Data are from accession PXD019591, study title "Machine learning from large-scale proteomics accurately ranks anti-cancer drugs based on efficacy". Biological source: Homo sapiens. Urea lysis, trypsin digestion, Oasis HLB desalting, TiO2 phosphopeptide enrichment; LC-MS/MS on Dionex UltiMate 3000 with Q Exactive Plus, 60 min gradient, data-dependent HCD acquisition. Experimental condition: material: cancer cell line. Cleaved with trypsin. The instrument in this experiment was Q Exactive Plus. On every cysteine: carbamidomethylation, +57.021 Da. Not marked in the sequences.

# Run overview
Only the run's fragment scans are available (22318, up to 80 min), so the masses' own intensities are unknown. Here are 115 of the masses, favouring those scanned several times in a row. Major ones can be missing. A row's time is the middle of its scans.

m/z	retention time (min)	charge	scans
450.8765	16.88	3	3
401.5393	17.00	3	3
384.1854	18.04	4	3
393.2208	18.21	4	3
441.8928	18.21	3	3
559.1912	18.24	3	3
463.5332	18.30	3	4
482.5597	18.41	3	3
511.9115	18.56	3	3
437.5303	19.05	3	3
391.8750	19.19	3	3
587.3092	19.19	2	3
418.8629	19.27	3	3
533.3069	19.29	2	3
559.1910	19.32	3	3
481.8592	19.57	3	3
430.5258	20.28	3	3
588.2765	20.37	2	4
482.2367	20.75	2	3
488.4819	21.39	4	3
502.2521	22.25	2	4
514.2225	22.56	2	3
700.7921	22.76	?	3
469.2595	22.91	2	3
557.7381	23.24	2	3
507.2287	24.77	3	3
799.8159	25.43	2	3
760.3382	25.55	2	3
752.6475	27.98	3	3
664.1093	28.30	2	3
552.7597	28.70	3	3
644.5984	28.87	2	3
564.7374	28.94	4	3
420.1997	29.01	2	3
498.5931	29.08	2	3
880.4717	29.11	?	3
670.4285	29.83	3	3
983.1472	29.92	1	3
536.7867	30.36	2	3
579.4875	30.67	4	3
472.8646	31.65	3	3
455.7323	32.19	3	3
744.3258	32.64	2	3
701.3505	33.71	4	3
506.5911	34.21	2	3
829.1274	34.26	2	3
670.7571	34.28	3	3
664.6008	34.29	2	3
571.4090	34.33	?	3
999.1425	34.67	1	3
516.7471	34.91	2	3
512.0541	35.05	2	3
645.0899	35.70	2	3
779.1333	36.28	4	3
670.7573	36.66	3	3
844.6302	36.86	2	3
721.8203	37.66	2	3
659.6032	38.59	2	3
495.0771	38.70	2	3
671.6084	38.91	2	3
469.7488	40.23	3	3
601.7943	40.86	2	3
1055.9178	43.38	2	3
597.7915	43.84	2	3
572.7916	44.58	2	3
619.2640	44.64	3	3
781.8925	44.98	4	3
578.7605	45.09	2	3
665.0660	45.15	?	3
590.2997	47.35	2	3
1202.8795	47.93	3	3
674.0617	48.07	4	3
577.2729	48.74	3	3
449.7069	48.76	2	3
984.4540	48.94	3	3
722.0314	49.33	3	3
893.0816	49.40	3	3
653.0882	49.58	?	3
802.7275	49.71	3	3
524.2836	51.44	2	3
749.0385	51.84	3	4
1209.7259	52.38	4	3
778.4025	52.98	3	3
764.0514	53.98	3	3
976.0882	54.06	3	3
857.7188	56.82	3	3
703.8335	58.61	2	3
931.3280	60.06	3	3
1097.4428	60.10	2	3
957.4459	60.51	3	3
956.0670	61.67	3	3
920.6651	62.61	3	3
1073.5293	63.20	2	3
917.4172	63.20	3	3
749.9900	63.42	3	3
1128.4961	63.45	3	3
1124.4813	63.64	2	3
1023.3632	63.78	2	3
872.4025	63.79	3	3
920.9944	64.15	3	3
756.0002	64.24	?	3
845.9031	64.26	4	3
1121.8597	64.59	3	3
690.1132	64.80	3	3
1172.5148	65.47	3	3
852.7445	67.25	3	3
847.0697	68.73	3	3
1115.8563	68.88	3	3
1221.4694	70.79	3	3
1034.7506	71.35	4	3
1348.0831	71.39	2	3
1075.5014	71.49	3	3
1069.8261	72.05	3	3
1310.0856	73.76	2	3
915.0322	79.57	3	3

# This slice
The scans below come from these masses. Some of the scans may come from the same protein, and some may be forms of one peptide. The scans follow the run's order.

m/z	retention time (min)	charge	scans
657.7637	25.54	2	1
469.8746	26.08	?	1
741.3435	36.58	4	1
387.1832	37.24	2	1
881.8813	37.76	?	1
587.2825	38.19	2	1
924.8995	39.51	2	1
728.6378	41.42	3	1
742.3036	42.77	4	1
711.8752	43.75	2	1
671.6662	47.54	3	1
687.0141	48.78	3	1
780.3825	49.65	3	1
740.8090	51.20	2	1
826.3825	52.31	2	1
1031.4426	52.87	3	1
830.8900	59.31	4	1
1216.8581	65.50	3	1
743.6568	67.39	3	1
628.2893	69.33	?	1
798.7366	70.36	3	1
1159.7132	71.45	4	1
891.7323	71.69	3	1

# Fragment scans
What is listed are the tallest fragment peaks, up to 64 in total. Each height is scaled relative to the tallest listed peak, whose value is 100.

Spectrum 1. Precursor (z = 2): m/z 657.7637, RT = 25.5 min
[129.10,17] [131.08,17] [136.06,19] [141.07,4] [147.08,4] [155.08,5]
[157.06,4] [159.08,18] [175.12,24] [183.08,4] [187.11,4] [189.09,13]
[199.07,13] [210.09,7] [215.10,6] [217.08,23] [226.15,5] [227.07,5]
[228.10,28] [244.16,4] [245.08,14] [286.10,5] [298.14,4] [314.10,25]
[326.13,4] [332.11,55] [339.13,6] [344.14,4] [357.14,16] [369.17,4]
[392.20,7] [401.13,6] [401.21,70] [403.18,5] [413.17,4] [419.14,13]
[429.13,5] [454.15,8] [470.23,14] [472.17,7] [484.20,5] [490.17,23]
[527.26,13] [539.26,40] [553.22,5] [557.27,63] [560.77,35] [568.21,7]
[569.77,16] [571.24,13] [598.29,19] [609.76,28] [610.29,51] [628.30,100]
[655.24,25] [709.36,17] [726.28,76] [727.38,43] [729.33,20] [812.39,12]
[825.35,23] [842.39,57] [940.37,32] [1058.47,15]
What it could be:
- ASSEDVASS(+79.97)PER (99%)
Peak annotations: 131.08 (a2) | 141.07 (b2-18) | 159.08 (b2) | 175.12 (y1) | 187.11 (internal DV-28) | 189.09 (internal SE-28) | 199.07 (internal SE-18) | 215.10 (internal DV) | 217.08 (internal SE) | 227.07 (internal ED-18) | 228.10 (b3-18) | 245.08 (internal ED) | 314.10 (internal SED-18) | 326.13 (internal EDV-18) | 332.11 (internal SED) | 344.14 (internal EDV) | 357.14 (b4-18) | 401.21 (y3) | 419.14 (internal SSED) | 470.23 (y4-98) | 472.17 (b5-18) | 490.17 (b5) | 557.27 (y5-98) | 568.21 (y4) | 571.24 (b6-18) | 628.30 (y6-98) | 655.24 (y5) | 726.28 (y6) | 825.35 (y7) | 842.39 (y8-98) | 940.37 (y8) | 1058.47 (y10-98)

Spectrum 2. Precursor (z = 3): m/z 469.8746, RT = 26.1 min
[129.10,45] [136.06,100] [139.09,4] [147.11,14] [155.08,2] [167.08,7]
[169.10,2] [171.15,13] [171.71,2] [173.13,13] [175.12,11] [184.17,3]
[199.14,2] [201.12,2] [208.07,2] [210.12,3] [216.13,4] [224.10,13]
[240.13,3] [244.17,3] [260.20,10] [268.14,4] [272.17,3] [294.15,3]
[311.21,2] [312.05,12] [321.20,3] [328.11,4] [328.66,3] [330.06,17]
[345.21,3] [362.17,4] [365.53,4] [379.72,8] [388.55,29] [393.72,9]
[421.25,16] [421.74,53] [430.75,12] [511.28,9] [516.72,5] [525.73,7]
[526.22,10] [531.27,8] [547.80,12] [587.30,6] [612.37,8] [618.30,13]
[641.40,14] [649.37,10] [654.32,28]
What it could be:
- (-17.03)-QREEKS(+79.97)PDDLK (90%)
Peak annotations: 129.10 (y1-18) | 147.11 (y1) | 260.20 (y2) | 268.14 (b2) | 294.15 (y5^2) | 362.17 (b6-98^2) | 525.73 (b9-98^2) | 526.22 (b4) | 587.30 (y5) | 654.32 (b5)

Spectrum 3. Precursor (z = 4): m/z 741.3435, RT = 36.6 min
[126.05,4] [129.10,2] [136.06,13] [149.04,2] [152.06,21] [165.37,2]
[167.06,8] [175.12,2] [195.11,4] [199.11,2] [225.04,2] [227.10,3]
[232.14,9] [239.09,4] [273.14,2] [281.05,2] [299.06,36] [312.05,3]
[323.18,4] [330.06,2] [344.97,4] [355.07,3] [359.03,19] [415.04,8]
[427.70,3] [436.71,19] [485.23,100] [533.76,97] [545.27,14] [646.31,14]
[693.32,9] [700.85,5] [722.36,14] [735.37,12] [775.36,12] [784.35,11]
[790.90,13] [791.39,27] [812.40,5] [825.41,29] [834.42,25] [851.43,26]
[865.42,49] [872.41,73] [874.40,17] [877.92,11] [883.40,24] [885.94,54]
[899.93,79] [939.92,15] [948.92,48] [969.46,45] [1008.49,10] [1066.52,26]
What it could be:
- S(+79.97)PRPQQDPARPQEPTMPPPETPSEGR (90%)
Peak annotations: 175.12 (y1) | 195.11 (internal PP) | 199.11 (internal PT) | 227.10 (internal EP) | 232.14 (y2) | 273.14 (y5^2) | 323.18 (b3-98) | 427.70 (y8-18^2) | 436.71 (y8^2) | 485.23 (y9^2) | 533.76 (y10^2) | 545.27 (y5) | 646.31 (y6) | 722.36 (internal PRPQQD) | 735.37 (b13-98^2) | 775.36 (y7) | 784.35 (b13^2) | 791.39 (b7-98) | 834.42 (b15-98^2) | 872.41 (y8) | 874.40 (b15-18^2) | 883.40 (b15^2) | 899.93 (b16-98^2) | 939.92 (b16-18^2) | 948.92 (b16^2) | 969.46 (y9) | 1066.52 (y10)

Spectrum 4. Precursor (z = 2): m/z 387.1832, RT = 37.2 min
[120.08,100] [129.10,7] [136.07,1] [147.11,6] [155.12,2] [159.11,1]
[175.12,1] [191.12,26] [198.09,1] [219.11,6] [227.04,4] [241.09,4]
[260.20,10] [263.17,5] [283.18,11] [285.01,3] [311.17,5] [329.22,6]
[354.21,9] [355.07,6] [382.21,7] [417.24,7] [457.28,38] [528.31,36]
What it could be:
- FAGAS(+79.97)IK (99%)
Peak annotations: 120.08 (F immonium) | 129.10 (y1-18) | 147.11 (y1) | 191.12 (a2) | 219.11 (b2) | 260.20 (y2) | 329.22 (y3-98) | 457.28 (y5-98) | 528.31 (y6-98)

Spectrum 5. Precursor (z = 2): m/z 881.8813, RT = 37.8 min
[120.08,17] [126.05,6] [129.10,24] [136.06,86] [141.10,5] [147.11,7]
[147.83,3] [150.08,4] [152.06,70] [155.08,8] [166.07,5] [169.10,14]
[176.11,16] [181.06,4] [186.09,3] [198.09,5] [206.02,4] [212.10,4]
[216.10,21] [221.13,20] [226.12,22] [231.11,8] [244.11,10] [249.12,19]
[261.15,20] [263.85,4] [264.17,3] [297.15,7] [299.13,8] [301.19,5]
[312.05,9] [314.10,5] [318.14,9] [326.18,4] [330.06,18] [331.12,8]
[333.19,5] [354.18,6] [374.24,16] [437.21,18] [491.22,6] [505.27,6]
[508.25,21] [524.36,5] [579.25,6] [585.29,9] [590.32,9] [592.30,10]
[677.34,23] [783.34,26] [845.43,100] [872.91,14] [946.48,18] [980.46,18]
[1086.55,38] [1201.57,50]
What it could be:
- FTSQDAS(+79.97)TPASSELNK (95%)
Peak annotations: 120.08 (F immonium) | 129.10 (y1-18) | 141.10 (internal PA-28) | 147.11 (y1) | 169.10 (internal PA) | 198.09 (internal SQ-18) | 216.10 (internal SQ) | 221.13 (a2) | 231.11 (b2-18) | 249.12 (b2) | 261.15 (y2) | 318.14 (b3-18) | 331.12 (internal SQD) | 374.24 (y3) | 508.25 (y10-98^2) | 579.25 (b5) | 585.29 (internal PASSEL) | 590.32 (y5) | 677.34 (y6) | 845.43 (y8) | 946.48 (y9) | 1086.55 (y11-98) | 1201.57 (y12-98)

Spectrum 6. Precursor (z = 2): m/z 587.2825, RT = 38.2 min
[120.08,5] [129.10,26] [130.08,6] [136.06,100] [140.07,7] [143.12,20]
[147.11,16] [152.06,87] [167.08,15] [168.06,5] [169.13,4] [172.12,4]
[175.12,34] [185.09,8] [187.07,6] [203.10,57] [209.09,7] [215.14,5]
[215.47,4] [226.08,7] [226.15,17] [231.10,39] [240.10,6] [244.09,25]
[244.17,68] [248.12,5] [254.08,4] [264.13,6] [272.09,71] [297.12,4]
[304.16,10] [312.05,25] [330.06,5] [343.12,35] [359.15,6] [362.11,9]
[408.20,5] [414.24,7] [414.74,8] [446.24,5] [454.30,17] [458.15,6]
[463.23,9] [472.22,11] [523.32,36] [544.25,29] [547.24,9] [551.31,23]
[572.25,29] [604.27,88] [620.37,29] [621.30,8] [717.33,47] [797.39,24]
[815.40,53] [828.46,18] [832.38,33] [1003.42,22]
What it could be:
- TEQPPS(+79.97)PLPK (99%)
Peak annotations: 129.10 (y1-18) | 130.08 (y1-17) | 147.11 (y1) | 203.10 (a2) | 226.15 (y2-18) | 231.10 (b2) | 244.17 (y2) | 359.15 (b3) | 362.11 (internal PPS(+79.97)) | 408.20 (y7^2) | 454.30 (y4) | 463.23 (y8-18^2) | 523.32 (y5-98) | 572.25 (internal PPS(+79.97)PL) | 604.27 (y5-17) | 620.37 (y6-98) | 621.30 (y5) | 797.39 (y7-18) | 815.40 (y7)

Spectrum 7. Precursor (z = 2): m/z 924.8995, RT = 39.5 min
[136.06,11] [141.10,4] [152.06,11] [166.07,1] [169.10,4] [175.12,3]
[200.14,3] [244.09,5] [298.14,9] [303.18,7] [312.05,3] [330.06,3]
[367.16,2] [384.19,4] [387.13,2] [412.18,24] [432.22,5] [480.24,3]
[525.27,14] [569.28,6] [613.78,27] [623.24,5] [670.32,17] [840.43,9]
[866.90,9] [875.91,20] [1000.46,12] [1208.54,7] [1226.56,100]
What it could be:
- S(+79.97)VENLPECGITHEQR (99%)
Peak annotations: 169.10 (b2-98) | 175.12 (y1) | 244.09 (internal EN) | 298.14 (b3-98) | 303.18 (y2) | 387.13 (internal PEC) | 412.18 (b4-98) | 432.22 (y3) | 525.27 (b5-98) | 569.28 (y4) | 613.78 (y10^2) | 623.24 (b5) | 670.32 (y5) | 840.43 (y7) | 875.91 (precursor-98^2) | 1000.46 (y8) | 1208.54 (y10-18) | 1226.56 (y10)

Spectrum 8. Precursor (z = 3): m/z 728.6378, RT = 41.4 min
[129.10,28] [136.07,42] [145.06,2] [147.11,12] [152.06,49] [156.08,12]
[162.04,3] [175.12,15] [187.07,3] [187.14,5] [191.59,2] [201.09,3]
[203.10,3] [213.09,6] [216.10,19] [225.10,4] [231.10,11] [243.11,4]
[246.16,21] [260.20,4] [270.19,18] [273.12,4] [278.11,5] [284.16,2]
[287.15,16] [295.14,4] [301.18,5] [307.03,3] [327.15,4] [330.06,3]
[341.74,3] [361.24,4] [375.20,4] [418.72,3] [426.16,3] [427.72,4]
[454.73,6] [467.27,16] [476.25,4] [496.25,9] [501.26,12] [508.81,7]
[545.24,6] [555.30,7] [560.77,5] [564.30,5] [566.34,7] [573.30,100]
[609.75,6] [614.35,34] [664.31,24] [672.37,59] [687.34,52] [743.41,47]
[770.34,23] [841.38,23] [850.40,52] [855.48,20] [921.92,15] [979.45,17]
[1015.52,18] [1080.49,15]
What it could be:
- RIS(+79.97)QVSS(+79.97)GETEYNPTEAR (50%)
- RIS(+79.97)QVS(+79.97)SGETEYNPTEAR (45%)
Peak annotations (top candidate): 175.12 (y1) | 246.16 (y2) | 270.19 (b2) | 287.15 (y5^2) | 375.20 (y3) | 467.27 (b4-98) | 476.25 (y4) | 566.34 (b5-98) | 573.30 (y5) | 664.31 (b5) | 687.34 (y6) | 850.40 (y7) | 979.45 (y8) | 1080.49 (y9)

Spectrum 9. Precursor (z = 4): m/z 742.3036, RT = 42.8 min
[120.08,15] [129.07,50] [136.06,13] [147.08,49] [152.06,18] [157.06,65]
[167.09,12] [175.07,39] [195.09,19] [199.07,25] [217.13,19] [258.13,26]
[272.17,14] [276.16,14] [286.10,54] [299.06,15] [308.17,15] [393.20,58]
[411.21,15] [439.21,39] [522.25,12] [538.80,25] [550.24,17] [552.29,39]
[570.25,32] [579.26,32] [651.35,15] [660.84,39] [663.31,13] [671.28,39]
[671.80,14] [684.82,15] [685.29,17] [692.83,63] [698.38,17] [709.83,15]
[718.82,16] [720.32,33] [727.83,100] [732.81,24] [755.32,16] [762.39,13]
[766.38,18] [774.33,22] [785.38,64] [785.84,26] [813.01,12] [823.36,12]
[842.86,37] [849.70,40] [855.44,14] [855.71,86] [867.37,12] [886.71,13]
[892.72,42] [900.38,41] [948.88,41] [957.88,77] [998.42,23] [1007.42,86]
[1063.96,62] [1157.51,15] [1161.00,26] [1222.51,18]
What it could be:
- SSEPFGHLVDDDDIS(+79.97)DQEDHRSEEK (99%)
Peak annotations: 120.08 (F immonium) | 147.08 (a2) | 157.06 (b2-18) | 167.09 (internal GH-28) | 175.07 (b2) | 195.09 (internal GH) | 276.16 (y2) | 286.10 (b3-18) | 308.17 (internal GHL) | 393.20 (y6^2) | 439.21 (internal PFGH) | 552.29 (internal PFGHL) | 570.25 (y9-18^2) | 579.26 (y9^2) | 651.35 (internal PFGHLV) | 671.28 (y11-98^2) | 727.83 (y12-98^2) | 755.32 (b14-18^2) | 785.38 (y6) | 842.86 (y14-98^2) | 900.38 (y15-98^2) | 957.88 (y16-98^2) | 1007.42 (y17-98^2) | 1063.96 (y18-98^2) | 1157.51 (y9) | 1161.00 (y20-98^2)

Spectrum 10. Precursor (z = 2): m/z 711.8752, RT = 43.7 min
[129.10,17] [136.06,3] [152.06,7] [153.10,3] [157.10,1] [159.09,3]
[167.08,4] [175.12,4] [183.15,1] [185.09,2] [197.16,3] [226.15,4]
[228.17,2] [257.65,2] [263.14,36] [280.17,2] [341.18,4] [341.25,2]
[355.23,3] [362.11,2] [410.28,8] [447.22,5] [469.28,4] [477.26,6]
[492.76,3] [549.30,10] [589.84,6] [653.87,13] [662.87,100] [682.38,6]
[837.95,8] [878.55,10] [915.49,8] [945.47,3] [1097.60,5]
What it could be:
- KVLS(+79.97)PTAAKPSPF (75%)
Peak annotations: 157.10 (internal PS-28) | 167.08 (internal PS-18) | 185.09 (internal PS) | 226.15 (internal KP) | 228.17 (b2) | 263.14 (y2) | 341.18 (internal PTAA) | 341.25 (b3) | 410.28 (b4-98) | 447.22 (y4) | 469.28 (internal PTAAK) | 492.76 (y10-98^2) | 549.30 (y11-98^2) | 662.87 (precursor-98^2) | 878.55 (b9-98) | 915.49 (y9) | 1097.60 (y11-98)

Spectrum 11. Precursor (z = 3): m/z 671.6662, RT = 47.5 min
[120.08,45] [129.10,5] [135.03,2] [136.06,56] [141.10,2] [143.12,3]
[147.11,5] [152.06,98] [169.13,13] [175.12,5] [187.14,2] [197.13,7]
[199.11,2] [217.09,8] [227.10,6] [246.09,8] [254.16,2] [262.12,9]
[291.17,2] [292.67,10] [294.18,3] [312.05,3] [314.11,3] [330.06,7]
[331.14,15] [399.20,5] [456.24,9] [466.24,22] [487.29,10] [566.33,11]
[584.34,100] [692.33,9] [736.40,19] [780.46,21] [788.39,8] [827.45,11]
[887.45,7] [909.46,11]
What it could be:
- FNS(+79.97)LPRPDPEPVPPVGSK (99%)
Peak annotations: 120.08 (F immonium) | 129.10 (y1-18) | 147.11 (y1) | 169.13 (internal PV-28) | 197.13 (internal PV) | 199.11 (internal PE-28) | 227.10 (internal PE) | 254.16 (internal PR) | 262.12 (b2) | 291.17 (y3) | 292.67 (y6^2) | 294.18 (internal PVP) | 331.14 (b3-98) | 466.24 (internal PRPD) | 487.29 (y5) | 566.33 (y6-18) | 584.34 (y6) | 692.33 (internal PRPDPE) | 736.40 (y14^2) | 780.46 (y8) | 827.45 (y16-98^2) | 909.46 (b8-98)

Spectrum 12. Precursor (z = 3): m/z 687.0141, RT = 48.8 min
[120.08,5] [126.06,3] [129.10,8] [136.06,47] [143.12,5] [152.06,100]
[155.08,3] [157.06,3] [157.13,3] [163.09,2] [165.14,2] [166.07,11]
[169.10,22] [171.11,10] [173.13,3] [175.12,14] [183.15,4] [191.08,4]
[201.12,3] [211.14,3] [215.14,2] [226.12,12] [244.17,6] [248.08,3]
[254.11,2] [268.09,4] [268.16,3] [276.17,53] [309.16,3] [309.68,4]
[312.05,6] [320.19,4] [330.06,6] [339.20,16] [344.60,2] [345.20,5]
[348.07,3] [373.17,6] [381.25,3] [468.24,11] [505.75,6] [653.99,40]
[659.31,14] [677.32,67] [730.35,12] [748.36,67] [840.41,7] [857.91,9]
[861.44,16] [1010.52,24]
What it could be:
- VAPLQEGSIDSTLAGTQDTR (90%)
Peak annotations: 143.12 (a2) | 169.10 (internal AP) | 171.11 (b2) | 173.13 (internal SI-28) | 175.12 (y1) | 183.15 (internal PL-28) | 201.12 (internal SI) | 211.14 (internal PL) | 215.14 (internal TL) | 268.16 (b3) | 276.17 (y2) | 339.20 (internal PLQ) | 373.17 (internal GSID) | 381.25 (b4) | 468.24 (internal PLQE) | 653.99 (y19^3) | 659.31 (y6-18) | 677.32 (y6) | 730.35 (y7-18) | 748.36 (y7) | 861.44 (y8) | 1010.52 (b10)

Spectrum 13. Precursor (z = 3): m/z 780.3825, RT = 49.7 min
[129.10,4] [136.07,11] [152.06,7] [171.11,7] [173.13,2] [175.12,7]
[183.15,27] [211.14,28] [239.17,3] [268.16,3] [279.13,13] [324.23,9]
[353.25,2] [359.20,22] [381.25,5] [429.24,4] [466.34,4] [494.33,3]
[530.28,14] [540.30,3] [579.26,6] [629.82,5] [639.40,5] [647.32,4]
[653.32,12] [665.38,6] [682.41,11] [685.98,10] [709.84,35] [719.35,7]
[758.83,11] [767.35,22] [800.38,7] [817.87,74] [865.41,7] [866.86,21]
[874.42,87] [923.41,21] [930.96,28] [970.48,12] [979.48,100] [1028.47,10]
What it could be:
- LGLPLLTDCAQPSRPHGS(+79.97)PSR (95%)
- LGLPLLTDCAQPS(+79.97)RPHGSPSR (5%)
Peak annotations (top candidate): 171.11 (b2) | 175.12 (y1) | 183.15 (internal LP-28) | 211.14 (internal LP) | 268.16 (internal GLP) | 324.23 (internal LPL) | 353.25 (a4) | 359.20 (y3) | 381.25 (b4) | 466.34 (a5) | 494.33 (b5) | 530.28 (y10-98^2) | 540.30 (internal PLLTD) | 579.26 (y10^2) | 629.82 (y12-98^2) | 685.98 (y18^3) | 709.84 (y13-98^2) | 719.35 (y7-98) | 758.83 (y13^2) | 767.35 (y14-98^2) | 817.87 (y15-98^2) | 866.86 (y15^2) | 874.42 (y16-98^2) | 923.41 (y16^2) | 930.96 (y17-98^2) | 979.48 (y18-98^2) | 1028.47 (y18^2)

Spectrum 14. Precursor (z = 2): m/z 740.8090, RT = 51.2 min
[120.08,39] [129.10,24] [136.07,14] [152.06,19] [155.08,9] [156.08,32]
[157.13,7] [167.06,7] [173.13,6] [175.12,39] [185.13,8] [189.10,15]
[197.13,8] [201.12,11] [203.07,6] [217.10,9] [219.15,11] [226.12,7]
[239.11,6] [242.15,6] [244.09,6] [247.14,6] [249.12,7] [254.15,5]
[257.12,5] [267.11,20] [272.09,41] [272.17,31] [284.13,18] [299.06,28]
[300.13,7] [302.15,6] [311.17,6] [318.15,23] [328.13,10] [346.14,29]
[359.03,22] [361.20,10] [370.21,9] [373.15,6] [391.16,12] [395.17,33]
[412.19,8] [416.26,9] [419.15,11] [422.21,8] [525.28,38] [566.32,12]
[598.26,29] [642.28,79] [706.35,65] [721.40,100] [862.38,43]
What it could be:
- SDS(+79.97)FENPVLQQH (90%)
- S(+79.97)DSFENPVLQQH (10%)
Peak annotations (top candidate): 120.08 (F immonium) | 156.08 (y1) | 203.07 (b2) | 267.11 (y2-17) | 272.09 (b3-98) | 284.13 (y2) | 311.17 (internal NPV) | 361.20 (y6^2) | 370.21 (internal LQQ) | 373.15 (internal FEN-18) | 391.16 (internal FEN) | 395.17 (y3-17) | 412.19 (y3) | 419.15 (b4-98) | 525.28 (y4) | 566.32 (internal PVLQQ) | 721.40 (y6)

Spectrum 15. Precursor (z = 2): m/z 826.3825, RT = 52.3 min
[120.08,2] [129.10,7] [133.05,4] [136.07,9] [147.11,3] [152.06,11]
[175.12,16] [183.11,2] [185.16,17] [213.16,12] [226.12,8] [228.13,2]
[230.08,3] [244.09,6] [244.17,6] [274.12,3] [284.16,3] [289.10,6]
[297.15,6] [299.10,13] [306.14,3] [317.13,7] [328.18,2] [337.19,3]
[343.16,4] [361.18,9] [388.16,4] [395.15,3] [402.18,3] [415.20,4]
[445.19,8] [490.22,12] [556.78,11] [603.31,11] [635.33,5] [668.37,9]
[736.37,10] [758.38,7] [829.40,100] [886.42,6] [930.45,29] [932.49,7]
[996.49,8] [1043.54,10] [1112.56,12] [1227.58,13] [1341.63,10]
What it could be:
- VLNDS(+79.97)LTPEIEADR (99%)
Peak annotations: 175.12 (y1) | 185.16 (a2) | 213.16 (b2) | 228.13 (internal LN) | 230.08 (internal ND) | 343.16 (internal LND) | 361.18 (y3) | 415.20 (y7^2) | 490.22 (y4) | 556.78 (y10-98^2) | 603.31 (y5) | 829.40 (y7) | 930.45 (y8) | 1043.54 (y9) | 1112.56 (y10-98) | 1227.58 (y11-98) | 1341.63 (y12-98)

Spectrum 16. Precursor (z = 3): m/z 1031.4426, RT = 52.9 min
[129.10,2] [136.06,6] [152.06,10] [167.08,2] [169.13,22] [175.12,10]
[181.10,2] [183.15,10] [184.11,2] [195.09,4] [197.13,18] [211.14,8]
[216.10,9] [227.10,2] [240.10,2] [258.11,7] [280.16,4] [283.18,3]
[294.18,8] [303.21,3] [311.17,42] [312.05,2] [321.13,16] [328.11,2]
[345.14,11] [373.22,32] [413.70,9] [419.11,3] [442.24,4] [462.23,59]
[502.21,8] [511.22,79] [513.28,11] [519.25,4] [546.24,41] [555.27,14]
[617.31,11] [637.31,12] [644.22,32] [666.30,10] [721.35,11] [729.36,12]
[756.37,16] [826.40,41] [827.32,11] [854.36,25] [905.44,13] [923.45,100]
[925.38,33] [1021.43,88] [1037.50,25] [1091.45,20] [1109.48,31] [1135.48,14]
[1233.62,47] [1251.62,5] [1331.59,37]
What it could be: unknown

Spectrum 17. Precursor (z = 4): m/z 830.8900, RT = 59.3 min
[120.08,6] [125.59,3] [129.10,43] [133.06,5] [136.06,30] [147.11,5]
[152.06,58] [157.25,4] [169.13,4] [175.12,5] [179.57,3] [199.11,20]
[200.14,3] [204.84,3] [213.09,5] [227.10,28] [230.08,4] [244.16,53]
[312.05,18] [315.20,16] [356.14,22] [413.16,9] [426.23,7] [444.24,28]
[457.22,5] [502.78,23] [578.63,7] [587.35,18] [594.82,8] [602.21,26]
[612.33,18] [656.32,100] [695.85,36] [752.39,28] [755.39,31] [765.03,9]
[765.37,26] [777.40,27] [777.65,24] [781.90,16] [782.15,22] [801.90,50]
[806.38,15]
What it could be:
- PEEMDKPLISLHLVDS(+79.97)DSS(+79.97)LAKVPDEAPK (45%)
- PEEMDKPLISLHLVDS(+79.97)DS(+79.97)SLAKVPDEAPK (35%)
Peak annotations (top candidate): 129.10 (y1-18) | 147.11 (y1) | 199.11 (a2) | 200.14 (internal AK) | 213.09 (internal PD) | 227.10 (b2) | 244.16 (y2) | 315.20 (y3) | 356.14 (b3) | 413.16 (internal PDEA) | 426.23 (y4-18) | 444.24 (y4) | 602.21 (b5) | 612.33 (y12-98^2) | 656.32 (y6) | 695.85 (b12^2) | 752.39 (b13^2) | 755.39 (y7) | 806.38 (precursor-98^4)

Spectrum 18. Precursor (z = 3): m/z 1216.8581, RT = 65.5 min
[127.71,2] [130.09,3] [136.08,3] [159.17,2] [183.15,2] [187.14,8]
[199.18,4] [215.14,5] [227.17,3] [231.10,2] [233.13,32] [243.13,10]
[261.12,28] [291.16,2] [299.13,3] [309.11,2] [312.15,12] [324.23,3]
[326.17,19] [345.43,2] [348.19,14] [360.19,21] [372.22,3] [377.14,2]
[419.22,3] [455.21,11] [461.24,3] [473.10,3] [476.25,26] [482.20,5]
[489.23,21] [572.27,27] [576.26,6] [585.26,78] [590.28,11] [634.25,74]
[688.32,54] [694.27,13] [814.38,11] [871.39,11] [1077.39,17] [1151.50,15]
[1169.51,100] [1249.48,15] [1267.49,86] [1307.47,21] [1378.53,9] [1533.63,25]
What it could be:
- LIPLDEECSM(+15.99)DETPYVETLEPGGSGGS(+79.97)PDGAGGSK picked at isotope +1 (90%)
Peak annotations: 130.09 (y1-17) | 136.08 (Y immonium) | 187.14 (internal TL-28) | 199.18 (a2) | 215.14 (internal TL) | 227.17 (b2) | 231.10 (internal ET) | 233.13 (internal PY-28) | 243.13 (internal LE) | 261.12 (internal PY) | 291.16 (y3) | 299.13 (internal PGGS) | 324.23 (b3) | 326.17 (internal PLD) | 348.19 (y4) | 360.19 (internal PYV) | 419.22 (y5) | 455.21 (internal PLDE) | 461.24 (internal TPYV) | 476.25 (y6) | 489.23 (internal PYVE) | 585.26 (y15-98^2) | 590.28 (internal PYVET) | 634.25 (y15^2) | 688.32 (y8) | 814.38 (y10-98) | 871.39 (y11-98) | 1169.51 (y15-98) | 1249.48 (y15-18) | 1267.49 (y15) | 1378.53 (y16-18)

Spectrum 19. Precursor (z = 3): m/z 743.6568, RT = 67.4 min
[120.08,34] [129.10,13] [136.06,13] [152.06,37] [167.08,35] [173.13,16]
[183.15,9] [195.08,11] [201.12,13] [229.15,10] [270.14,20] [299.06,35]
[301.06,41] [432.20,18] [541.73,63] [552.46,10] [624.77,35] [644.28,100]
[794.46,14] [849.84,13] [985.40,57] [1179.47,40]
What it could be:
- LSSLFFSTPS(+79.97)PPEDPDCPR (80%)
- LSSLFFST(+79.97)PSPPEDPDCPR (5%)
Peak annotations (top candidate): 120.08 (F immonium) | 173.13 (a2) | 201.12 (b2) | 270.14 (b3-18) | 432.20 (y3) | 541.73 (y9^2) | 624.77 (y11-98^2) | 644.28 (y5) | 985.40 (y8)

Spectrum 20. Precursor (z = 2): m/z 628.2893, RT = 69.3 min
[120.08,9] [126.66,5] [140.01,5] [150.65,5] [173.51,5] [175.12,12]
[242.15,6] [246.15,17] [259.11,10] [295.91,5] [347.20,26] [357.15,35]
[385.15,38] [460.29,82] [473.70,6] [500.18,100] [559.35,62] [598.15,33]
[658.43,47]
What it could be:
- (-17.03)-QFS(+79.97)GDVVLTAR (99%)
Peak annotations: 120.08 (F immonium) | 175.12 (y1) | 246.15 (y2) | 259.11 (b2) | 347.20 (y3) | 385.15 (b4-98) | 460.29 (y4) | 500.18 (b5-98) | 559.35 (y5) | 598.15 (b5) | 658.43 (y6)

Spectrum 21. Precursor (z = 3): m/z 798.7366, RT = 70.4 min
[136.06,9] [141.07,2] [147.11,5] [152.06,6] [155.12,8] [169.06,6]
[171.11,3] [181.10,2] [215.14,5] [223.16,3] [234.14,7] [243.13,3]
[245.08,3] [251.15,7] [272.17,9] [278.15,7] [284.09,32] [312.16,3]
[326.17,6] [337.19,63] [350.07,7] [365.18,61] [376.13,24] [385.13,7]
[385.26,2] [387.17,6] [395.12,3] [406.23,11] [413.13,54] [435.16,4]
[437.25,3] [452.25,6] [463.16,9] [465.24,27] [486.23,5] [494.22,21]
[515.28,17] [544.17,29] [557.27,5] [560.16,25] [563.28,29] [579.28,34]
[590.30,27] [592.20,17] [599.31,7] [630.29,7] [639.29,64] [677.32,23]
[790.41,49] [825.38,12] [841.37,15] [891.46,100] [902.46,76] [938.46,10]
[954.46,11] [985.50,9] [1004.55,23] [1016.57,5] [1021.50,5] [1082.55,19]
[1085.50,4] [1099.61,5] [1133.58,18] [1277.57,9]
What it could be:
- HLDVPDIIITPPT(+79.97)PTGMMLPR (98%)
Peak annotations: 223.16 (a2) | 251.15 (b2) | 272.17 (y2) | 312.16 (internal DVP) | 326.17 (internal PDI) | 376.13 (internal PPT(+79.97)) | 385.26 (y3) | 387.17 (internal PTGM) | 437.25 (a4) | 452.25 (b8^2) | 465.24 (b4) | 590.30 (y11-98^2) | 630.29 (y11-18^2) | 639.29 (y11^2) | 677.32 (b6) | 790.41 (b7) | 902.46 (y8) | 985.50 (y9-98) | 1016.57 (b9) | 1082.55 (y10-98) | 1099.61 (b10-18) | 1277.57 (y11)

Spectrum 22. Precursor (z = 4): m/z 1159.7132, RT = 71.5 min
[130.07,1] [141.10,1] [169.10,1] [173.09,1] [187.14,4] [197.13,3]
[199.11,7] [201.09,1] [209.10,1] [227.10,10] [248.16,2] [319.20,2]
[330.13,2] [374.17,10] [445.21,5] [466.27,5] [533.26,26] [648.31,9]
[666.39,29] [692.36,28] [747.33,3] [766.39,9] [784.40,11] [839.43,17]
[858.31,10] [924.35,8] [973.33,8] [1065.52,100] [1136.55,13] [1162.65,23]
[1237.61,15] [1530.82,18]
What it could be:
- DDPPTHS(+79.97)QPDSDDEAEEIQWS(+79.97)DDENTATLTAPEFPEFATK (15%)
- DDPPTHS(+79.97)QPDSDDEAEEIQWSDDENT(+79.97)ATLTAPEFPEFATK (10%)
- DDPPTHSQPDS(+79.97)DDEAEEIQWS(+79.97)DDENTATLTAPEFPEFATK (10%)
- DDPPT(+79.97)HSQPDSDDEAEEIQWS(+79.97)DDENTATLTAPEFPEFATK (5%)
Peak annotations (top candidate): 141.10 (internal AP-28) | 169.10 (internal AP) | 173.09 (internal TA) | 199.11 (internal PT) | 201.09 (internal EA) | 227.10 (internal PE) | 248.16 (y2) | 319.20 (y3) | 330.13 (internal EAE) | 374.17 (internal PEF) | 445.21 (internal APEF) | 466.27 (y4) | 533.26 (y9^2) | 692.36 (y6) | 747.33 (internal PEFPEF) | 839.43 (y7) | 924.35 (b17-98^2) | 973.33 (b17^2) | 1065.52 (y9) | 1136.55 (y10) | 1237.61 (y11)

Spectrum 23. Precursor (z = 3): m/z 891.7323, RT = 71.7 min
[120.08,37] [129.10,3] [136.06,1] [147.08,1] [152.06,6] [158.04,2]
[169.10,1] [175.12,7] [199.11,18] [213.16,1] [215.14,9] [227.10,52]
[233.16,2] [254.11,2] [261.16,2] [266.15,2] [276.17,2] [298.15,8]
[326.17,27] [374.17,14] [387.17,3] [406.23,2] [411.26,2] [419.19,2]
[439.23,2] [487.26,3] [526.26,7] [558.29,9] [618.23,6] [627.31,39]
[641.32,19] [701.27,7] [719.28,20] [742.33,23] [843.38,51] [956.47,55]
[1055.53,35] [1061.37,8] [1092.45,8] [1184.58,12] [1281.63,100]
What it could be:
- TSTFCGT(+79.97)PEFLAPEVLTDTSYTR (55%)
- TS(+79.97)TFCGTPEFLAPEVLTDTSYTR (20%)
- TST(+79.97)FCGTPEFLAPEVLTDTSYTR (10%)
- T(+79.97)STFCGTPEFLAPEVLTDTSYTR (5%)
Peak annotations (top candidate): 120.08 (F immonium) | 169.10 (internal AP) | 175.12 (y1) | 199.11 (internal PE-28) | 213.16 (internal VL) | 215.14 (internal LT) | 227.10 (internal PE) | 233.16 (internal FL-28) | 261.16 (internal FL) | 276.17 (y2) | 326.17 (internal PEV) | 374.17 (internal PEF) | 419.19 (b4-18) | 439.23 (y3) | 487.26 (internal PEFL) | 526.26 (y4) | 558.29 (internal PEFLA) | 627.31 (y5) | 641.32 (y11^2) | 742.33 (y6) | 843.38 (y7) | 956.47 (y8) | 1055.53 (y9) | 1061.37 (b9) | 1184.58 (y10) | 1281.63 (y11)

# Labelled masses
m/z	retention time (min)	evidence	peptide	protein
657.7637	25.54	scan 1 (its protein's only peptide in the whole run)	ASSEDVASS(+79.97)PER	LRMDA (rests on one peptide)
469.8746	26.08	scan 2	(-17.03)-QREEKS(+79.97)PDDLK	MPHOSPH8
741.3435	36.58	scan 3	S(+79.97)PRPQQDPARPQEPTMPPPETPSEGR	PML
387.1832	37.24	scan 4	FAGAS(+79.97)IK	IGF2BP2 (or a close relative)
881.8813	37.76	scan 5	FTSQDAS(+79.97)TPASSELNK	CLSPN
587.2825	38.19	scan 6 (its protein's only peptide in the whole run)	TEQPPS(+79.97)PLPK	TMEM131 (rests on one peptide)
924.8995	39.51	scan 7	S(+79.97)VENLPECGITHEQR	PI4KB
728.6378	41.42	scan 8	RIS(+79.97)QVSS(+79.97)GETEYNPTEAR (site uncertain)	NBEAL2
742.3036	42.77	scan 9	SSEPFGHLVDDDDIS(+79.97)DQEDHRSEEK	EIPR1
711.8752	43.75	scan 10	KVLS(+79.97)PTAAKPSPF (uncertain)	PPP1R10, if the peptide is right
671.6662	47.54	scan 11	FNS(+79.97)LPRPDPEPVPPVGSK	PLEKHG3
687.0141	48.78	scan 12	VAPLQEGSIDSTLAGTQDTR	NBEAL2
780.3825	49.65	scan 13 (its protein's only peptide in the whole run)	LGLPLLTDCAQPSRPHGS(+79.97)PSR (site uncertain)	ELL (rests on one peptide)
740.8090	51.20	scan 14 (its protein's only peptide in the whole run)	SDS(+79.97)FENPVLQQH (site uncertain)	XRCC6 (rests on one peptide)
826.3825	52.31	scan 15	VLNDS(+79.97)LTPEIEADR	DACH1
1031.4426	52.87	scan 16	no label	-
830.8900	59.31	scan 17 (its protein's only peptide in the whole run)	PEEMDKPLISLHLVDS(+79.97)DSS(+79.97)LAKVPDEAPK (site uncertain)	STEAP3 (rests on one peptide)
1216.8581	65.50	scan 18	LIPLDEECSM(+15.99)DETPYVETLEPGGSGGS(+79.97)PDGAGGSK picked at isotope +1	PPP1R10
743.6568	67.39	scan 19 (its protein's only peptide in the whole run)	LSSLFFSTPS(+79.97)PPEDPDCPR (site uncertain)	TP53INP2 (rests on one peptide)
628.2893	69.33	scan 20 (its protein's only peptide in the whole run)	(-17.03)-QFS(+79.97)GDVVLTAR	CBR3 (rests on one peptide)
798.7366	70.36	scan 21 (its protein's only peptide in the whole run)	HLDVPDIIITPPT(+79.97)PTGMMLPR	C16orf74 (rests on one peptide)
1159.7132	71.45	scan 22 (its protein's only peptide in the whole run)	DDPPTHS(+79.97)QPDSDDEAEEIQWS(+79.97)DDENTATLTAPEFPEFATK (only a guess)	CDC123, if the peptide is right (rests on one peptide)
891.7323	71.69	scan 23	TSTFCGT(+79.97)PEFLAPEVLTDTSYTR (site uncertain)	PKN1

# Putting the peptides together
- Scans 8 and 12: 2 peptides of Neurobeachin-like protein 2 (NBEAL2, Q6ZNJ1). These scans cover residues 773-792 and 2737-2754 of its 2754 residues.